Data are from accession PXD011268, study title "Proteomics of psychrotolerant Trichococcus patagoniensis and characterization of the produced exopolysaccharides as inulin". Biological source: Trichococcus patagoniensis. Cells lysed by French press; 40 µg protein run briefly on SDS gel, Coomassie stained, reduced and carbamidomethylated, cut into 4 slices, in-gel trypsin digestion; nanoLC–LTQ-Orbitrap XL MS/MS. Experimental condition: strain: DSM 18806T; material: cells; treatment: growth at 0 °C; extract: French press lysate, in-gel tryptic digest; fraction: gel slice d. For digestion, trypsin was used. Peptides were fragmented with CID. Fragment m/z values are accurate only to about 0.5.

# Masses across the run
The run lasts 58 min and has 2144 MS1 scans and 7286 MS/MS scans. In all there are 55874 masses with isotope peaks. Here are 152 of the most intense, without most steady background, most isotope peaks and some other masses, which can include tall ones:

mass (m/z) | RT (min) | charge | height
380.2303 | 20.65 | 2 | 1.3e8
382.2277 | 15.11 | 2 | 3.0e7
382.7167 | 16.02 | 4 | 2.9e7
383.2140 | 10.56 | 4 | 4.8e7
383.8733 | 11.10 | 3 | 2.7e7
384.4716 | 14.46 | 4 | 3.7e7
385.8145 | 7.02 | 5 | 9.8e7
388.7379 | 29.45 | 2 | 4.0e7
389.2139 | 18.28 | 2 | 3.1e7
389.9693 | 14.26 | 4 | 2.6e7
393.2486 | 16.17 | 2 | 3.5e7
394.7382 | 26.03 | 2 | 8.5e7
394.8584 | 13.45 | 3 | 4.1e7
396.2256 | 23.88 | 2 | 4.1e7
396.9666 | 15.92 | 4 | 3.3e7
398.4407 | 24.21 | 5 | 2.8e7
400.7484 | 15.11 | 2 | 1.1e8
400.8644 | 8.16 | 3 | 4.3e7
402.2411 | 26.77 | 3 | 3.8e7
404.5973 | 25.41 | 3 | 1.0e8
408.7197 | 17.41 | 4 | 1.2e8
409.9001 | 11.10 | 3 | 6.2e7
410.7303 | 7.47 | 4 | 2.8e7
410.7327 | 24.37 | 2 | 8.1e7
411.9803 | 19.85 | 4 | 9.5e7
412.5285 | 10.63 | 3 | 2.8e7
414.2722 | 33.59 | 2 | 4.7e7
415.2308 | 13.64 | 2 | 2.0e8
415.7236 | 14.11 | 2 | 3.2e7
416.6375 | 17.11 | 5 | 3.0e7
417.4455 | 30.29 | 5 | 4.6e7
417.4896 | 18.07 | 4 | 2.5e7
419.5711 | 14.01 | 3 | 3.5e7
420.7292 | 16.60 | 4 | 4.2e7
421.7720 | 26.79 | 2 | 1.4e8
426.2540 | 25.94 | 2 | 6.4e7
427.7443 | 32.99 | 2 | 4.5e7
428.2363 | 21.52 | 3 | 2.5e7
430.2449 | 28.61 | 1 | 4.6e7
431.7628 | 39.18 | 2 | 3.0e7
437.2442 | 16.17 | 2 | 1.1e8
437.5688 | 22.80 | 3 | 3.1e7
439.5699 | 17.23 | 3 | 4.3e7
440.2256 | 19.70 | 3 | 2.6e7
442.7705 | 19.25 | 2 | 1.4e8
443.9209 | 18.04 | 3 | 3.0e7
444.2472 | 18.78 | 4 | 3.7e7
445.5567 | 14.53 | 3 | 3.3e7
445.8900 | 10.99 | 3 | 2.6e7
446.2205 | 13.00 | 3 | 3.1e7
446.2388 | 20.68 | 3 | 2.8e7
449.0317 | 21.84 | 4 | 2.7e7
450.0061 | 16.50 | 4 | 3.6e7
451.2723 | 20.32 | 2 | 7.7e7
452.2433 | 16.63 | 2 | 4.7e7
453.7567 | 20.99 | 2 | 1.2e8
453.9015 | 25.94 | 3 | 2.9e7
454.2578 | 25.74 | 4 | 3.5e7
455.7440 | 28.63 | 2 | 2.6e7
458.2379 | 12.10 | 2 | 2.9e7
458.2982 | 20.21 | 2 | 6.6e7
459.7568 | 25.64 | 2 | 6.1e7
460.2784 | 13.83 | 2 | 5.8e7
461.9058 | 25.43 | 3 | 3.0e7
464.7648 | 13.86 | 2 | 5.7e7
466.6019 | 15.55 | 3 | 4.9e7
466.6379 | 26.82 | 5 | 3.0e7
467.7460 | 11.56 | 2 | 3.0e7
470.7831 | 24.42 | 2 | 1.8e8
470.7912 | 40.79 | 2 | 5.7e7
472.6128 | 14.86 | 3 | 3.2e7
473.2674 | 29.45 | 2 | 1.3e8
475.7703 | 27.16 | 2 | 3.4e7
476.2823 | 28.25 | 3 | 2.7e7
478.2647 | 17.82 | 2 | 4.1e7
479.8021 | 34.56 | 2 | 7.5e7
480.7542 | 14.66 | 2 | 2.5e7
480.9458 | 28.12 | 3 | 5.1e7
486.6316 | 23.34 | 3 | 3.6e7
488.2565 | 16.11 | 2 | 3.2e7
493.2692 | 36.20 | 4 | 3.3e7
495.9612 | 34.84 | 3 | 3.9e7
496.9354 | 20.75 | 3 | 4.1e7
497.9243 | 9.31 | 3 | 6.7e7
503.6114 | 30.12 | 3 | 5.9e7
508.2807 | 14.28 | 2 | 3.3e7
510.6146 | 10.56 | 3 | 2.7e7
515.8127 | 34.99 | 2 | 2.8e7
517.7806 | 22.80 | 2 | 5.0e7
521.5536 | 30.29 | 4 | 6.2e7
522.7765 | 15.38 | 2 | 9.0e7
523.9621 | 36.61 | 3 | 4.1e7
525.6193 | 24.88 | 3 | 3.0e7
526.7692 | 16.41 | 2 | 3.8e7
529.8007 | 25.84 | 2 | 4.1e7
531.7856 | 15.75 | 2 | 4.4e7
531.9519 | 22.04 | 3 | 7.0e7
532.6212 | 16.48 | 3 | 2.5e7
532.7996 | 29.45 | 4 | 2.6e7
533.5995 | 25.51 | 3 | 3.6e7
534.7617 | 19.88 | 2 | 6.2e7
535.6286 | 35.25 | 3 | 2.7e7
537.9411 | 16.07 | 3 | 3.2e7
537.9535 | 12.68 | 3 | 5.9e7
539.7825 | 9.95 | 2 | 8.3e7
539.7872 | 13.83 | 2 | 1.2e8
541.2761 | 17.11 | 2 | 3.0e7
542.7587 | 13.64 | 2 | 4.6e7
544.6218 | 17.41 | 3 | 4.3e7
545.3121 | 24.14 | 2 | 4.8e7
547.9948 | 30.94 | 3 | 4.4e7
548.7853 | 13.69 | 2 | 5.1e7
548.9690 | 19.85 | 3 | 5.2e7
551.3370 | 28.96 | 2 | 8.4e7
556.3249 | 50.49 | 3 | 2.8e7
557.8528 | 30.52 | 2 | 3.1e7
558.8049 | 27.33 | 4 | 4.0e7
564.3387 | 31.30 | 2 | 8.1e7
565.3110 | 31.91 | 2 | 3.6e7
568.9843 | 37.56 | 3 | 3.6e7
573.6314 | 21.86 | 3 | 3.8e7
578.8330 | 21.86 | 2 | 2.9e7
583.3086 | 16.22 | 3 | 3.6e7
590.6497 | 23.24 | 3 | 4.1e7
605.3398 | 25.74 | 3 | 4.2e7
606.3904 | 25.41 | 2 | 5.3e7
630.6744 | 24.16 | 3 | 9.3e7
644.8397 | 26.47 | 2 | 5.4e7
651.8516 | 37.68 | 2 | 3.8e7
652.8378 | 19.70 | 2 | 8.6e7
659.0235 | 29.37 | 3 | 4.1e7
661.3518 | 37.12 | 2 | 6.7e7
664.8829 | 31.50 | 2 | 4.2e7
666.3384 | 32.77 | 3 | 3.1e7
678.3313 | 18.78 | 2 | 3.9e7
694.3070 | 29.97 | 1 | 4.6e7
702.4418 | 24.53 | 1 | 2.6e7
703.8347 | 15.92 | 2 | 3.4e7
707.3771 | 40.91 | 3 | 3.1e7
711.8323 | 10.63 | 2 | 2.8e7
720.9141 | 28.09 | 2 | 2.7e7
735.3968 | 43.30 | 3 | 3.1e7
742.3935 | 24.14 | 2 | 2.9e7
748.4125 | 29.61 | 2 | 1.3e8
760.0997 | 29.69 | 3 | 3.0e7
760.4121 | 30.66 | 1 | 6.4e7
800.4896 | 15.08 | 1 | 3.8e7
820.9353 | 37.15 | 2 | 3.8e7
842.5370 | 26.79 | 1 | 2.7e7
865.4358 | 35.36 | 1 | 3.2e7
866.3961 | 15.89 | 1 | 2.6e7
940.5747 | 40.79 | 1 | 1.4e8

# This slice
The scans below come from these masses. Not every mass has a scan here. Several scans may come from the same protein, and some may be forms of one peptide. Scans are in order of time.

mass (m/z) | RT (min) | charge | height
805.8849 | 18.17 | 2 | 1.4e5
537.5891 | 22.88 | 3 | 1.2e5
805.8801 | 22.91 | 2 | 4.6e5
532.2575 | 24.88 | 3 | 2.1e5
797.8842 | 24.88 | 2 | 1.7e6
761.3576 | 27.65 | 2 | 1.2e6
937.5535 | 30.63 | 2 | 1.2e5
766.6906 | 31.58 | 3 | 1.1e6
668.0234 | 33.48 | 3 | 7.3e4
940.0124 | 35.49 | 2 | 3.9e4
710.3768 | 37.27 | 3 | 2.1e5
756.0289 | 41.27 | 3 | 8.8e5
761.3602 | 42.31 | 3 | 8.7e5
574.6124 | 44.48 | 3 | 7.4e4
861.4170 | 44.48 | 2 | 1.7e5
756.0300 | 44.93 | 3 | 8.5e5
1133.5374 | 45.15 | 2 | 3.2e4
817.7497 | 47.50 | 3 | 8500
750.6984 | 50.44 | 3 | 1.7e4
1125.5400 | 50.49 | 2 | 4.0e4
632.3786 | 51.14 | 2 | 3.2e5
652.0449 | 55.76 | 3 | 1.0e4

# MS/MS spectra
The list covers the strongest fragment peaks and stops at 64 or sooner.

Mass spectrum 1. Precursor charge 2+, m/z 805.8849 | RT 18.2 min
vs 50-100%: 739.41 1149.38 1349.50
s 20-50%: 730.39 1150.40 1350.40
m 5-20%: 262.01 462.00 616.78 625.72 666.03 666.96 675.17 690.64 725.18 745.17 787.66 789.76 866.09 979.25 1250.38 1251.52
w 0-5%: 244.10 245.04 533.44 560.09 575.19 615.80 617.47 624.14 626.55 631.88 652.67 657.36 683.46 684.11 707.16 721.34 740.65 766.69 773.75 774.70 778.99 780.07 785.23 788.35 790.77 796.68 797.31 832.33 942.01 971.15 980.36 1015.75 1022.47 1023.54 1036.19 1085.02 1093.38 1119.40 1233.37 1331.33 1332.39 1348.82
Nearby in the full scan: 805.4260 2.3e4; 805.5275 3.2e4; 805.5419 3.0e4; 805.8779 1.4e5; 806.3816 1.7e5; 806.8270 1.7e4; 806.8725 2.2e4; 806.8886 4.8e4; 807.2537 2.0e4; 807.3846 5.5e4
Ion assignments:
262.01 y2 +QD
462.00 y4 +TV
575.19 y5 +I
866.09 y8 +SM(+15.99)G
1022.47 y9 +R
1093.38 y10 +A
690.64 y13++ +EGT
745.17 b7
832.33 b8 +S
979.25 b9 +M(+15.99)
1036.19 b10 +G
1149.38 b11 +I
1250.38 b12 +T
1349.50 b13 +V
675.17 b13++
739.41 b14++ +Q
1332.39 b13-NH3
730.39 b14-H2O++
796.68 prec-H2O++
980.36 b9 isotope
1023.54 y9 isotope
1150.40 b11 isotope
1350.40 b13 isotope
Matches:
  MVEGTARSM(+15.99)GITVQD: 99%
From: Large ribosomal subunit protein uL11 (rplK, A0A2T5IJA7)

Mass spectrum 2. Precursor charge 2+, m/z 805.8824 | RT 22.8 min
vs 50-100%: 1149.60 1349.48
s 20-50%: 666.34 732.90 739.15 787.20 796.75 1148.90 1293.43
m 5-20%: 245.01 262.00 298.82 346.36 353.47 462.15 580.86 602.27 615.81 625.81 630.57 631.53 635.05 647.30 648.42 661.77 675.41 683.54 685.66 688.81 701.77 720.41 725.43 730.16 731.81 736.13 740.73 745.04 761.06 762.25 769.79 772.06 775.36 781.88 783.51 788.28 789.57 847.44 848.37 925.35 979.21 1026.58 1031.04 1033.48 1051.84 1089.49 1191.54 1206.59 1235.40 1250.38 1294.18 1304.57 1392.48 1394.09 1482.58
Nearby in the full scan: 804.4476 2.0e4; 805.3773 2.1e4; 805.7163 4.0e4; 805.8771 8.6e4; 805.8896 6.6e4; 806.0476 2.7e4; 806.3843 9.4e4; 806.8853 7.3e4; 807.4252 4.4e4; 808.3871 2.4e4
Same precursor as scan 1, but 5 min later. A modification may sit on another residue here, which would move the fragments between the two sites. Shared peaks include that scan's b9, b11, b12, b13, b13++, b14++, y2 and y4.
Ion assignments:
262.00 y2 +QD
462.15 y4 +TV
1235.40 y12
761.06 b7
848.37 b8 +S
979.21 b9 +M
1149.60 b11 +GI
1250.38 b12 +T
625.81 b12++
1349.48 b13 +V
675.41 b13++
739.15 b14++ +Q
245.01 y2-NH3
580.86 y11-H2O++
796.75 prec-H2O++
Matches:
  M(+15.99)VEGTARSMGITVQD: 90%
  MVEGTARSM(+15.99)GITVQD: 5%
From: Large ribosomal subunit protein uL11 (rplK, A0A2T5IJA7)

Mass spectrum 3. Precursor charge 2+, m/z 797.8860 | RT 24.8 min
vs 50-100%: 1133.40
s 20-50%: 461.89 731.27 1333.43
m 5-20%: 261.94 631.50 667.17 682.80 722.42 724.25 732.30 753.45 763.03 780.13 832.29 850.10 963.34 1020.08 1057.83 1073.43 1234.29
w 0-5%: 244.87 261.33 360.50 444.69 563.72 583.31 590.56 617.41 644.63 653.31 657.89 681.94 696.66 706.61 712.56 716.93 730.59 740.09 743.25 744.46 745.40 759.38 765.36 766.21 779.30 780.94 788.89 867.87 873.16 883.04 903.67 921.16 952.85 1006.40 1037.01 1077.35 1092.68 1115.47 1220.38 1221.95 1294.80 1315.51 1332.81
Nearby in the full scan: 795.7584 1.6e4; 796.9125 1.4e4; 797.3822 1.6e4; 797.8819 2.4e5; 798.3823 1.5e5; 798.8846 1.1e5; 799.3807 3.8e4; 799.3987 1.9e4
Against scan 2, this peptide measures about 15.99 Da lighter. Recurring here: that scan's y2 and y4. Moved by the same mass, divided by the ion's charge: scan 2's b9 to 963.34, b11 to 1133.40, b12 to 1234.29, b13 to 1333.43, b13++ to 667.17.
Ion assignments:
261.94 y2 +QD
461.89 y4 +TV
763.03 y7 +MGI
850.10 y8 +S
1006.40 y9 +R
1077.35 y10 +A
682.80 y13++ +EGT
963.34 b9
1133.40 b11 +GI
1234.29 b12 +T
1333.43 b13 +V
667.17 b13++
731.27 b14++ +Q
244.87 y2-NH3
1315.51 b13-H2O
Matches:
  MVEGTARSMGITVQD: 99%
From: Large ribosomal subunit protein uL11 (rplK, A0A2T5IJA7)

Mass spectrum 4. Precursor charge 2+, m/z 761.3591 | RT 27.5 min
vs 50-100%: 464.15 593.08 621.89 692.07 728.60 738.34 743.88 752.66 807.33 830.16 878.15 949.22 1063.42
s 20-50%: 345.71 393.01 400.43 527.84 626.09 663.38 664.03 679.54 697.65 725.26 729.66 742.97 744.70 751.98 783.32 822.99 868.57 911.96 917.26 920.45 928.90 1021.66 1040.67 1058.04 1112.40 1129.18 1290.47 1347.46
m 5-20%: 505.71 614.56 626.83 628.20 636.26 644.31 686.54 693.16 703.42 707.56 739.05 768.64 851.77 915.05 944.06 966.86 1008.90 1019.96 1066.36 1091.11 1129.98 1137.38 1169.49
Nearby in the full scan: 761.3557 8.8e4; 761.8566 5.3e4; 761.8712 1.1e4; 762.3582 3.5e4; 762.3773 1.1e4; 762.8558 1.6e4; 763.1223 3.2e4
Ion assignments:
393.01 y3 +AM(+15.99)R
464.15 y4 +A
593.08 y5 +E
692.07 y6 +V
807.33 y7 +D
878.15 y8 +A
949.22 y9 +A
1063.42 y10 +N
644.31 b6
830.16 b8 +AD
1129.18 b11 +VEA
1347.46 b13 +AM(+15.99)
626.09 b6-H2O
751.98 prec-H2O++
693.16 y6 isotope
Matches:
  MVDLNAADVEAAM(+15.99)R: 99%
From: Large ribosomal subunit protein uL11 (rplK, A0A2T5IJA7)

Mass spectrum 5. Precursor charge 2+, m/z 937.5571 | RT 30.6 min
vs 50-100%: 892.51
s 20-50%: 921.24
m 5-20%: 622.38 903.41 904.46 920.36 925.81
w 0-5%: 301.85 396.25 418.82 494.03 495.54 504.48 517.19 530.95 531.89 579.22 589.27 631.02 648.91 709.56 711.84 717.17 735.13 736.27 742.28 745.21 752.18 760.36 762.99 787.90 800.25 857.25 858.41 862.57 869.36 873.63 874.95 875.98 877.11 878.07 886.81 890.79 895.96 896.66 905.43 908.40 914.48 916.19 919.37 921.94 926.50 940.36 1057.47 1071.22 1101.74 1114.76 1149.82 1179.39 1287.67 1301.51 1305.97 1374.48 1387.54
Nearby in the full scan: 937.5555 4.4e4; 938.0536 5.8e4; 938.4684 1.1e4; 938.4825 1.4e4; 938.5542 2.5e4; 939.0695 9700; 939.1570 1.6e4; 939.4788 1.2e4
Ion assignments: -
Matches: no reliable match

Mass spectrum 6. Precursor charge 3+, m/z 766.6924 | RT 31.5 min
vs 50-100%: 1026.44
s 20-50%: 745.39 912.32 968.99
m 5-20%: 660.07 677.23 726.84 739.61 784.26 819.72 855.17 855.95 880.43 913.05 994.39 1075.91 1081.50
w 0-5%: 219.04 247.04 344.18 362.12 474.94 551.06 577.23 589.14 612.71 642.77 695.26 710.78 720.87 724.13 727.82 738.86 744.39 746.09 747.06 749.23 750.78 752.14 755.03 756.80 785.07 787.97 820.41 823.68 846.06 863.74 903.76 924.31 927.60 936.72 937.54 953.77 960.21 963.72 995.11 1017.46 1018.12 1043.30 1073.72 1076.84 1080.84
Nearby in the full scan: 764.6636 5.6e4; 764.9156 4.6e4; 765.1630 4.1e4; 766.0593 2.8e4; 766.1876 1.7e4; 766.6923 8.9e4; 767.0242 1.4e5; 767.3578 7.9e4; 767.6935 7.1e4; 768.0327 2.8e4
Ion assignments:
577.23 y10++
612.71 y11++ +A
677.23 y12++ +E
726.84 y13++ +V
784.26 y14++ +D
819.72 y15++ +A
855.17 y16++ +A
912.32 y17++ +N
968.99 y18++ +L
1026.44 y19++ +D
1075.91 y20++ +V
362.12 b3 +M(+15.99)VD
474.94 b4 +L
660.07 b6 +NA
752.14 b14++
Matches:
  M(+15.99)VDLNAADVEAAMRM(+31.99)VEGTAR: 55%
  M(+15.99)VDLNAADVEAAM(+31.99)RMVEGTAR: 25%
  something else: 20%
From: Large ribosomal subunit protein uL11 (rplK, A0A2T5IJA7)

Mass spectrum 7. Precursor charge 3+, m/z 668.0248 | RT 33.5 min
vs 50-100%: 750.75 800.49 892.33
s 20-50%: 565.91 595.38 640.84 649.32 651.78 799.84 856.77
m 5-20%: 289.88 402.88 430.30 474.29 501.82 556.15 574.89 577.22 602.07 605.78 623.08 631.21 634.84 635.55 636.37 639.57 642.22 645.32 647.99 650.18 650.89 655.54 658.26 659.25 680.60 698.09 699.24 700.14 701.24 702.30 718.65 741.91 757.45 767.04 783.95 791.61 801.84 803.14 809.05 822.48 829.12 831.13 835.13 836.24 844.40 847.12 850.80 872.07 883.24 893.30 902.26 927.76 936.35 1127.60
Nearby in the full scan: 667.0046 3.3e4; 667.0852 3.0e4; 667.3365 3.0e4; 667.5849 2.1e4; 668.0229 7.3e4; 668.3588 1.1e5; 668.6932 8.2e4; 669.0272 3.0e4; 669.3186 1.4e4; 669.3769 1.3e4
Ion assignments: -
Matches: no confident match

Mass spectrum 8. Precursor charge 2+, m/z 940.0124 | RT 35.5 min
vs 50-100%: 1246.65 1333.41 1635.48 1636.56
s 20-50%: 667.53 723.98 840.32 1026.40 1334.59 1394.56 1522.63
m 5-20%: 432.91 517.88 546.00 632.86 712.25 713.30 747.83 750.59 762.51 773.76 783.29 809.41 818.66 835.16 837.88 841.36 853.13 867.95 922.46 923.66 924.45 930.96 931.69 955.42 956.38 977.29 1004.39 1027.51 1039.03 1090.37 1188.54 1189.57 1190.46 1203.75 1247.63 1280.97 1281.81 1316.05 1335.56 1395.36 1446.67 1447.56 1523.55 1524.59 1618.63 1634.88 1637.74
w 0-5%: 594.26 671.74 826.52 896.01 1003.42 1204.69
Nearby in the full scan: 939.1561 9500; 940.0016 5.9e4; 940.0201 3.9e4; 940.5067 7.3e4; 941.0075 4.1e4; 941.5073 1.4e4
Ion assignments:
712.25 y6
840.32 y7 +K
955.42 y8 +D
1026.40 y9 +A
1189.57 y10 +Y
1246.65 y11 +G
1333.41 y12 +S
667.53 y12++
1446.67 y13 +I
723.98 y13++
773.76 y14++ +V
837.88 y15++ +E
432.91 b4
546.00 b5 +I
853.13 b8 +SGY
924.45 b9 +A
1394.56 b13
1522.63 b14 +Q
1635.48 b15 +L
835.16 b8-H2O
1618.63 b15-NH3
930.96 prec-H2O++
713.30 y6 isotope
841.36 y7 isotope
956.38 y8 isotope
1027.51 y9 isotope
1190.46 y10 isotope
1247.63 y11 isotope
1334.59 y12 isotope
1395.36 b13 isotope
1447.56 y13 isotope
1523.55 b14 isotope
1636.56 b15 isotope
Matches:
  GFEVISGYADKNIQLPK: 99%
From: dUTP diphosphatase (C8U37_11174, A0A2T5IJL1)

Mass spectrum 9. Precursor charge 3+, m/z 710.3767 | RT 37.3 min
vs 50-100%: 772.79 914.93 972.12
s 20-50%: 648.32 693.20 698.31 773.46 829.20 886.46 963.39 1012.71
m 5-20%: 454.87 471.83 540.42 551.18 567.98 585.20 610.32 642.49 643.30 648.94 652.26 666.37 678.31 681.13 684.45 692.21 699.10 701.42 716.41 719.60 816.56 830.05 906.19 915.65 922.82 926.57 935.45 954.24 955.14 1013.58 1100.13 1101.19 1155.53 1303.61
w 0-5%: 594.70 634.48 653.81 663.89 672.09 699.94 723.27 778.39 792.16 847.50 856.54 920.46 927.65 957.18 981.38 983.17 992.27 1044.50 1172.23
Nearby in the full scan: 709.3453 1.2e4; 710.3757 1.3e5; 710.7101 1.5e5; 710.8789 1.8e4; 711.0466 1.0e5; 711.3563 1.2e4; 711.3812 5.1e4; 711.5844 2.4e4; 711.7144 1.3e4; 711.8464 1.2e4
Ion assignments:
816.56 y7
915.65 y8 +V
1303.61 y12
652.26 y12++
716.41 y13++ +Q
772.79 y14++ +L
829.20 y15++ +L
886.46 y16++ +N
914.93 y17++ +G
972.12 y18++ +N
585.20 b6
698.31 b7 +L
935.45 b18++
992.27 b19++ +L
926.57 b18-H2O++
648.32 b13-H2O++ or y18+++
Matches:
  DANGNLLQDGDTVTVIKDLK: 99%
From: Protein YjdM (C8U37_10578, A0A2T5IN39)

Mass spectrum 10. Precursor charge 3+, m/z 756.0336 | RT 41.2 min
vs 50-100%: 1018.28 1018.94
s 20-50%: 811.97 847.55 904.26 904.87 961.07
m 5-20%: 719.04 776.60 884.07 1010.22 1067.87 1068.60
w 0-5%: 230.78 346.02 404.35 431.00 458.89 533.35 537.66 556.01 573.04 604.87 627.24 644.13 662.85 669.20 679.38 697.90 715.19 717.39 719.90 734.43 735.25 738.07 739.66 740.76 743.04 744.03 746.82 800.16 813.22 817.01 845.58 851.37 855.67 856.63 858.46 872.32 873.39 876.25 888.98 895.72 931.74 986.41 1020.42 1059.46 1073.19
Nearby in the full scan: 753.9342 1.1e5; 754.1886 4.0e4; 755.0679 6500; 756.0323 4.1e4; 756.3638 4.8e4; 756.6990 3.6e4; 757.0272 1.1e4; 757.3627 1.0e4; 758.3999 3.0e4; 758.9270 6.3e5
Ion assignments:
669.20 y12++
719.04 y13++ +V
776.60 y14++ +D
811.97 y15++ +A
847.55 y16++ +A
904.87 y17++ +N
961.07 y18++ +L
1018.28 y19++ +D
1067.87 y20++ +V
346.02 b3 +MVD
573.04 b5 +LN
644.13 b6 +A
744.03 b14++
627.24 b6-NH3
Matches:
  MVDLNAADVEAAMRM(+15.99)VEGTAR: 60%
  MVDLNAADVEAAM(+15.99)RMVEGTAR: 40%
From: Large ribosomal subunit protein uL11 (rplK, A0A2T5IJA7)

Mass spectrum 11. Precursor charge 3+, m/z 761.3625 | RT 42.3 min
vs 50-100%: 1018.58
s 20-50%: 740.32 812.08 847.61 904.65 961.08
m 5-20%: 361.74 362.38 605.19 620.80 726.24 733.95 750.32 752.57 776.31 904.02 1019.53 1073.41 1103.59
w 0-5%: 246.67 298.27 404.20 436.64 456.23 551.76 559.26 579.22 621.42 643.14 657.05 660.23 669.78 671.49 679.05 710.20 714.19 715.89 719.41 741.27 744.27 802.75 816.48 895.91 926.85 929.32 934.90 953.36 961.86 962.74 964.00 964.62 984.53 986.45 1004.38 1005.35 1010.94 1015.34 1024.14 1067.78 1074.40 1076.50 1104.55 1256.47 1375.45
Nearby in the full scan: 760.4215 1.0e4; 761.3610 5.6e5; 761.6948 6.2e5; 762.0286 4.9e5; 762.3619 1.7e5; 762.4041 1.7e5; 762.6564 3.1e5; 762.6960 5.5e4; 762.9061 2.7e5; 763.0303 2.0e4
Ion assignments:
404.20 y4
605.19 y11++
776.31 y14++ +DVE
812.08 y15++ +A
847.61 y16++ +A
904.65 y17++ +N
961.08 y18++ +L
1018.58 y19++ +D
660.23 b6
752.57 b14++
Matches:
  M(+15.99)VDLNAADVEAAMRM(+15.99)VEGTAR: 70%
  M(+15.99)VDLNAADVEAAM(+15.99)RMVEGTAR: 30%
From: Large ribosomal subunit protein uL11 (rplK, A0A2T5IJA7)

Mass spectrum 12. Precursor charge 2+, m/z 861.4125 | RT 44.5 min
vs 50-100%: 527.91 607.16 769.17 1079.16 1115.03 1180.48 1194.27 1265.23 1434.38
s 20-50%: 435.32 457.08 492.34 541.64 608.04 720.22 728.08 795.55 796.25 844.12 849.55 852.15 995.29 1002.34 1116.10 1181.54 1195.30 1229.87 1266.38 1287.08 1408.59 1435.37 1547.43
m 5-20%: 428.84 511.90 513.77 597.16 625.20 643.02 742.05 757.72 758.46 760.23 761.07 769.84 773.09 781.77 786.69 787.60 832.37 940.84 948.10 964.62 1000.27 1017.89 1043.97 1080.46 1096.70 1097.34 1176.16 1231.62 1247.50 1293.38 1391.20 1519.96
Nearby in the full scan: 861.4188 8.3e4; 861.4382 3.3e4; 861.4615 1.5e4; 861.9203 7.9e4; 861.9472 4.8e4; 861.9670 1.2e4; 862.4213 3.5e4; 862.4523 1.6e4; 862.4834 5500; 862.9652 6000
Ion assignments:
435.32 y3 +FLR
492.34 y4 +G
607.16 y5 +D
720.22 y6 +I
1079.16 y9 +DDE
1180.48 y10 +T
1293.38 y11 +L
1408.59 y12 +D
769.17 y13++ +E
428.84 b4
643.02 b6 +LT
1002.34 b9 +DDE
1434.38 b13
1547.43 b14 +L
625.20 b6-H2O
1097.34 b10-H2O
852.15 prec-H2O++
608.04 y5 isotope
1181.54 y10 isotope
1435.37 b13 isotope
Matches:
  AIEDLTDDEIDGFLR: 99%
From: Gas vesicle protein (C8U37_12243, A0A2T5IC85)

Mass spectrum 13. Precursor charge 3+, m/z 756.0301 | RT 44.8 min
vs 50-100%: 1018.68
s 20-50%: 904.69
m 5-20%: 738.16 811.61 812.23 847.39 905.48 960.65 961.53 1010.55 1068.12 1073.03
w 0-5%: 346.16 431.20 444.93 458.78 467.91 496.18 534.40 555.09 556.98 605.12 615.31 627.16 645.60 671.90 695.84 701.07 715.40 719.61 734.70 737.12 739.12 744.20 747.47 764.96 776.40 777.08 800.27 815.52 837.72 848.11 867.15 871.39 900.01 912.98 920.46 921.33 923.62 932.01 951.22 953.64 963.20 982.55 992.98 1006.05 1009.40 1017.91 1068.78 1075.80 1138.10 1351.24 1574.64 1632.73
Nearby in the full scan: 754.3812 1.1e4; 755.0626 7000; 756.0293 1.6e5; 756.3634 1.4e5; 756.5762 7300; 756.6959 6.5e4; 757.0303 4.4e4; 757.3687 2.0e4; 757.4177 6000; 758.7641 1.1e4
Ion assignments:
811.61 y15++
847.39 y16++ +A
904.69 y17++ +N
1018.68 y19++ +DL
1068.12 y20++ +V
346.16 b3 +MVD
932.01 b17++
960.65 b18++ +G
1009.40 y19-H2O++
627.16 b6-NH3
Matches:
  MVDLNAADVEAAMRM(+15.99)VEGTAR: 80%
  MVDLNAADVEAAM(+15.99)RMVEGTAR: 20%
From: Large ribosomal subunit protein uL11 (rplK, A0A2T5IJA7)

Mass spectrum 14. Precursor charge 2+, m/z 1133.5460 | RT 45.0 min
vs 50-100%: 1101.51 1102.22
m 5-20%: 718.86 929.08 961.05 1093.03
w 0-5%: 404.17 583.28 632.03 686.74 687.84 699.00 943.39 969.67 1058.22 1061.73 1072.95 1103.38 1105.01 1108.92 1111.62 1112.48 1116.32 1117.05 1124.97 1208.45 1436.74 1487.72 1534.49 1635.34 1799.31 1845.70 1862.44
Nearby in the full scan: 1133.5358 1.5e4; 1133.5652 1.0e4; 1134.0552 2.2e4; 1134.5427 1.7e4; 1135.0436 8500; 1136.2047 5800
Ion assignments:
404.17 y4
718.86 y13++
961.05 y18++
929.08 b9
1487.72 b14
1101.51 a11
Matches:
  MVDLNAADVEAAMRM(+15.99)VEGTAR: 80%
  MVDLNAADVEAAM(+15.99)RMVEGTAR: 10%
From: Large ribosomal subunit protein uL11 (rplK, A0A2T5IJA7)

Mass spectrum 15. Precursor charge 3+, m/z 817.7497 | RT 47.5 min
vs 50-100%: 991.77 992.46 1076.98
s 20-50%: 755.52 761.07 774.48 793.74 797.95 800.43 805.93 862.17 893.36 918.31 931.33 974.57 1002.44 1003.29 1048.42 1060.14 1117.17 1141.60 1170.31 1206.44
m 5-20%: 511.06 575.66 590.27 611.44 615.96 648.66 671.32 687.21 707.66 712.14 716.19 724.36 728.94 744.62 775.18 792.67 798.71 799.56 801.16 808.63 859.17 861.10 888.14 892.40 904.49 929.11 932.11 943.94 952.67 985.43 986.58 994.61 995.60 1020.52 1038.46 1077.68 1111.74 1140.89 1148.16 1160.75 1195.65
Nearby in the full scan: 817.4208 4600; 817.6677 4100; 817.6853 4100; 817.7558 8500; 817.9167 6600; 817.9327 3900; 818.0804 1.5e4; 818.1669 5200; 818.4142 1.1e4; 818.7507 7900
Ion assignments:
892.40 y8
1020.52 y9 +Q
1206.44 y11 +AD
724.36 y13++ +LK
797.95 y14++ +F
862.17 y15++ +Q
918.31 y16++ +L
991.77 y17++ +F
1048.42 y18++ +I
1076.98 y19++ +G
761.07 y20+++ +Q
1002.44 b18++ or y9-H2O
Matches:
  IGQGIFLQFLKADQDEAEGSER: 99%
From: dUTP diphosphatase (C8U37_11174, A0A2T5IJL1)

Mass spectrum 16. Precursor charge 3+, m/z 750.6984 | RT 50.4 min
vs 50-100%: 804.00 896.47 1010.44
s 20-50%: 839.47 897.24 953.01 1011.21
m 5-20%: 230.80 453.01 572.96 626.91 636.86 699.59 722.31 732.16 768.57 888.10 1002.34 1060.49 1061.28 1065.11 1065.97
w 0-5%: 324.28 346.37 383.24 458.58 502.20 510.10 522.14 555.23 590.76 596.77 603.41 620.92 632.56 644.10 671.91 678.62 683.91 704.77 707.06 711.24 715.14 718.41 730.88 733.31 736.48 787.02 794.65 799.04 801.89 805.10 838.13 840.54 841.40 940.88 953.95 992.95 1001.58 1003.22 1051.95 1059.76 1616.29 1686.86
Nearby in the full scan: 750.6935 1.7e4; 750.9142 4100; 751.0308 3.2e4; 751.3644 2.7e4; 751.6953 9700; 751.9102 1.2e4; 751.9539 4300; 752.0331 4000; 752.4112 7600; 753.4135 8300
Ion assignments:
596.77 y11++
804.00 y15++
839.47 y16++ +A
896.47 y17++ +N
953.01 y18++ +L
1010.44 y19++ +D
1060.49 y20++ +V
230.80 b2 +MV
572.96 b5 +DLN
644.10 b6 +A
715.14 b7 +A
Matches:
  MVDLNAADVEAAMRMVEGTAR: 99%
From: Large ribosomal subunit protein uL11 (rplK, A0A2T5IJA7)

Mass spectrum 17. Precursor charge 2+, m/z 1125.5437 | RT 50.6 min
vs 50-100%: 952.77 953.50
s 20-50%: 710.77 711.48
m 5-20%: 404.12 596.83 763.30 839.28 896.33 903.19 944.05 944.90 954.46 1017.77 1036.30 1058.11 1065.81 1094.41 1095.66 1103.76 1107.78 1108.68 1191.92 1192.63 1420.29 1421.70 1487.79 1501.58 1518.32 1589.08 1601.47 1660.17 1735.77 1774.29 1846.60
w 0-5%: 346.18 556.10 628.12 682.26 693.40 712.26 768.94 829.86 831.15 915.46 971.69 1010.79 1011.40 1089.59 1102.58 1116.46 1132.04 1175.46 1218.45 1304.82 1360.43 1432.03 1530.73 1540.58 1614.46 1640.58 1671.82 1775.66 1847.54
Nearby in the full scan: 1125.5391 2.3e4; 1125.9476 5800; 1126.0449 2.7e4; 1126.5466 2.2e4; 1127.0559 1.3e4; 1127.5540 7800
Same neutral mass as scan 16, in a different charge state and at about the same time. The peaks in common include that scan's y11++, y16++, y17++ and y18++.
Ion assignments:
404.12 y4
763.30 y7 +MVE
1192.63 y11
596.83 y11++
710.77 y13++ +VE
839.28 y16++ +AAD
896.33 y17++ +N
952.77 y18++ +L
346.18 b3 +MVD
1487.79 b14
1846.60 b17 +MVE
1175.46 y11-NH3
556.10 b5-NH3
1601.47 b15-NH3
1116.46 prec-H2O++
1847.54 b17 isotope
Matches:
  MVDLNAADVEAAMRMVEGTAR: 90%
From: Large ribosomal subunit protein uL11 (rplK, A0A2T5IJA7)

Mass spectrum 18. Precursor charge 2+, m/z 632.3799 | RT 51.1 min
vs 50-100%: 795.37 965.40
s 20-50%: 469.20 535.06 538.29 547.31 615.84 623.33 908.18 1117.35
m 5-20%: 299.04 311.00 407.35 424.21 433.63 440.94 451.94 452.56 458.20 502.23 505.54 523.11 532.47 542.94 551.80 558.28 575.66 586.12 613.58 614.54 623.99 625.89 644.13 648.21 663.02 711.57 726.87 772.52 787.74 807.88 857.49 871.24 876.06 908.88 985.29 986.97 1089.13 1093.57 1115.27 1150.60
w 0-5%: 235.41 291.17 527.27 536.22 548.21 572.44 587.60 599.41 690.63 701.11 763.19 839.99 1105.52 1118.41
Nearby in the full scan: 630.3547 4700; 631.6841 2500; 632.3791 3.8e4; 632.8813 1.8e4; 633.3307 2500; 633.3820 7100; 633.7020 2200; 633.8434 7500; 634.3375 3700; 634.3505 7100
Ion assignments:
407.35 y3 +FLK
535.06 y4 +Q
648.21 y5 +L
795.37 y6 +F
908.18 y7 +I
965.40 y8 +G
1093.57 y9 +Q
547.31 y9++
1150.60 y10 +G
575.66 y10++
299.04 b3 +IGQ
469.20 b5 +GI
857.49 b8 +FLQ
1117.35 b10 +FL
623.33 prec-H2O++
536.22 y4 isotope
1118.41 b10 isotope
Matches:
  IGQGIFLQFLK: 99%
From: dUTP diphosphatase (C8U37_11174, A0A2T5IJL1)

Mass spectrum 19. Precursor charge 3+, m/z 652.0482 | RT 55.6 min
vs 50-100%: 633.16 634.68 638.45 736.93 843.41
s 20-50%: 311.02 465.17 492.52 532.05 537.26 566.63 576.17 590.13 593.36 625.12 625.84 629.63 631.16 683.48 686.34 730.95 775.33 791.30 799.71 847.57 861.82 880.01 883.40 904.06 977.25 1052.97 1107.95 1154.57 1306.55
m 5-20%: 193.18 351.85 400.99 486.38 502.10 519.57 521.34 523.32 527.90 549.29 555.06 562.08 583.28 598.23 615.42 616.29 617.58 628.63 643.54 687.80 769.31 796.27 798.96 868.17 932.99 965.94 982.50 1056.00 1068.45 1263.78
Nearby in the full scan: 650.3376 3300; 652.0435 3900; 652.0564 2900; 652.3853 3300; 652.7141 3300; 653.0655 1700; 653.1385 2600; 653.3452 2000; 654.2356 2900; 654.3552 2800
Ion assignments:
615.42 y6
686.34 y7 +A
799.71 y8 +L
555.06 y11++ +PVI
590.13 y12++ +A
904.06 y18++
502.10 b5
775.33 b7 +C(+57.02)I
634.68 b12++
791.30 b16++
625.84 b12-H2O++
Matches:
  M(+15.99)VAAIC(+57.02)IAPVILANAGLLK: 90%
From: Protease I (C8U37_109108, A0A2T5IKJ5)

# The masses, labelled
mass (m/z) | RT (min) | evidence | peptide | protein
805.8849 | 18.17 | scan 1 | MVEGTARSM(+15.99)GITVQD | rplK
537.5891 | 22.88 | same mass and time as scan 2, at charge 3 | M(+15.99)VEGTARSMGITVQD (site uncertain) | rplK
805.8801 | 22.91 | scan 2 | M(+15.99)VEGTARSMGITVQD (site uncertain) | rplK
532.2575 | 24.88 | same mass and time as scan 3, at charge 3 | MVEGTARSMGITVQD | rplK
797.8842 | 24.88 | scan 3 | MVEGTARSMGITVQD | rplK
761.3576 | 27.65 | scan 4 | MVDLNAADVEAAM(+15.99)R | rplK
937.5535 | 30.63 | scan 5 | unknown | -
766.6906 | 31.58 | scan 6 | M(+15.99)VDLNAADVEAAMRM(+31.99)VEGTAR (site uncertain) | rplK
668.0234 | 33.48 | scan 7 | unknown | -
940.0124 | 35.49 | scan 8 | GFEVISGYADKNIQLPK | dUTP diphosphatase (A0A2T5IJL1)
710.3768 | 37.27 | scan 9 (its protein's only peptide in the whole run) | DANGNLLQDGDTVTVIKDLK | Protein YjdM (A0A2T5IN39) (rests on one peptide)
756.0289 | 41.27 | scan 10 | MVDLNAADVEAAMRM(+15.99)VEGTAR (site uncertain) | rplK
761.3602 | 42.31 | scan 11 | M(+15.99)VDLNAADVEAAMRM(+15.99)VEGTAR (site uncertain) | rplK
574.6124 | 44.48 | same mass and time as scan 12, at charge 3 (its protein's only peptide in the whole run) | AIEDLTDDEIDGFLR | Gas vesicle protein (A0A2T5IC85) (rests on one peptide)
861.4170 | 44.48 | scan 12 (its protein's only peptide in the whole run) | AIEDLTDDEIDGFLR | Gas vesicle protein (A0A2T5IC85) (rests on one peptide)
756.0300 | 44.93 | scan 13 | MVDLNAADVEAAMRM(+15.99)VEGTAR (site uncertain) | rplK
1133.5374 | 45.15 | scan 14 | MVDLNAADVEAAMRM(+15.99)VEGTAR (site uncertain) | rplK
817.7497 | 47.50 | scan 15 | IGQGIFLQFLKADQDEAEGSER | dUTP diphosphatase (A0A2T5IJL1)
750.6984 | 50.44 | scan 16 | MVDLNAADVEAAMRMVEGTAR | rplK
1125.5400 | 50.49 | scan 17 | MVDLNAADVEAAMRMVEGTAR | rplK
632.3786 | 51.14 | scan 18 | IGQGIFLQFLK | dUTP diphosphatase (A0A2T5IJL1)
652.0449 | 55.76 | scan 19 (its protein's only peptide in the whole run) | M(+15.99)VAAIC(+57.02)IAPVILANAGLLK | Protease I (A0A2T5IKJ5) (rests on one peptide)

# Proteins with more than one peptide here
- Scans 1, 2, 3, 4, 6, 10, 11, 13, 14, 16 and 17: 3 peptides of Large ribosomal subunit protein uL11 (rplK, A0A2T5IJA7). These scans cover residues 113-141 of its 141 residues.
- Scans 8, 15 and 18: 3 peptides of dUTP diphosphatase (C8U37_11174, A0A2T5IJL1). These scans cover residues 5-21 and 152-173 of its 183 residues.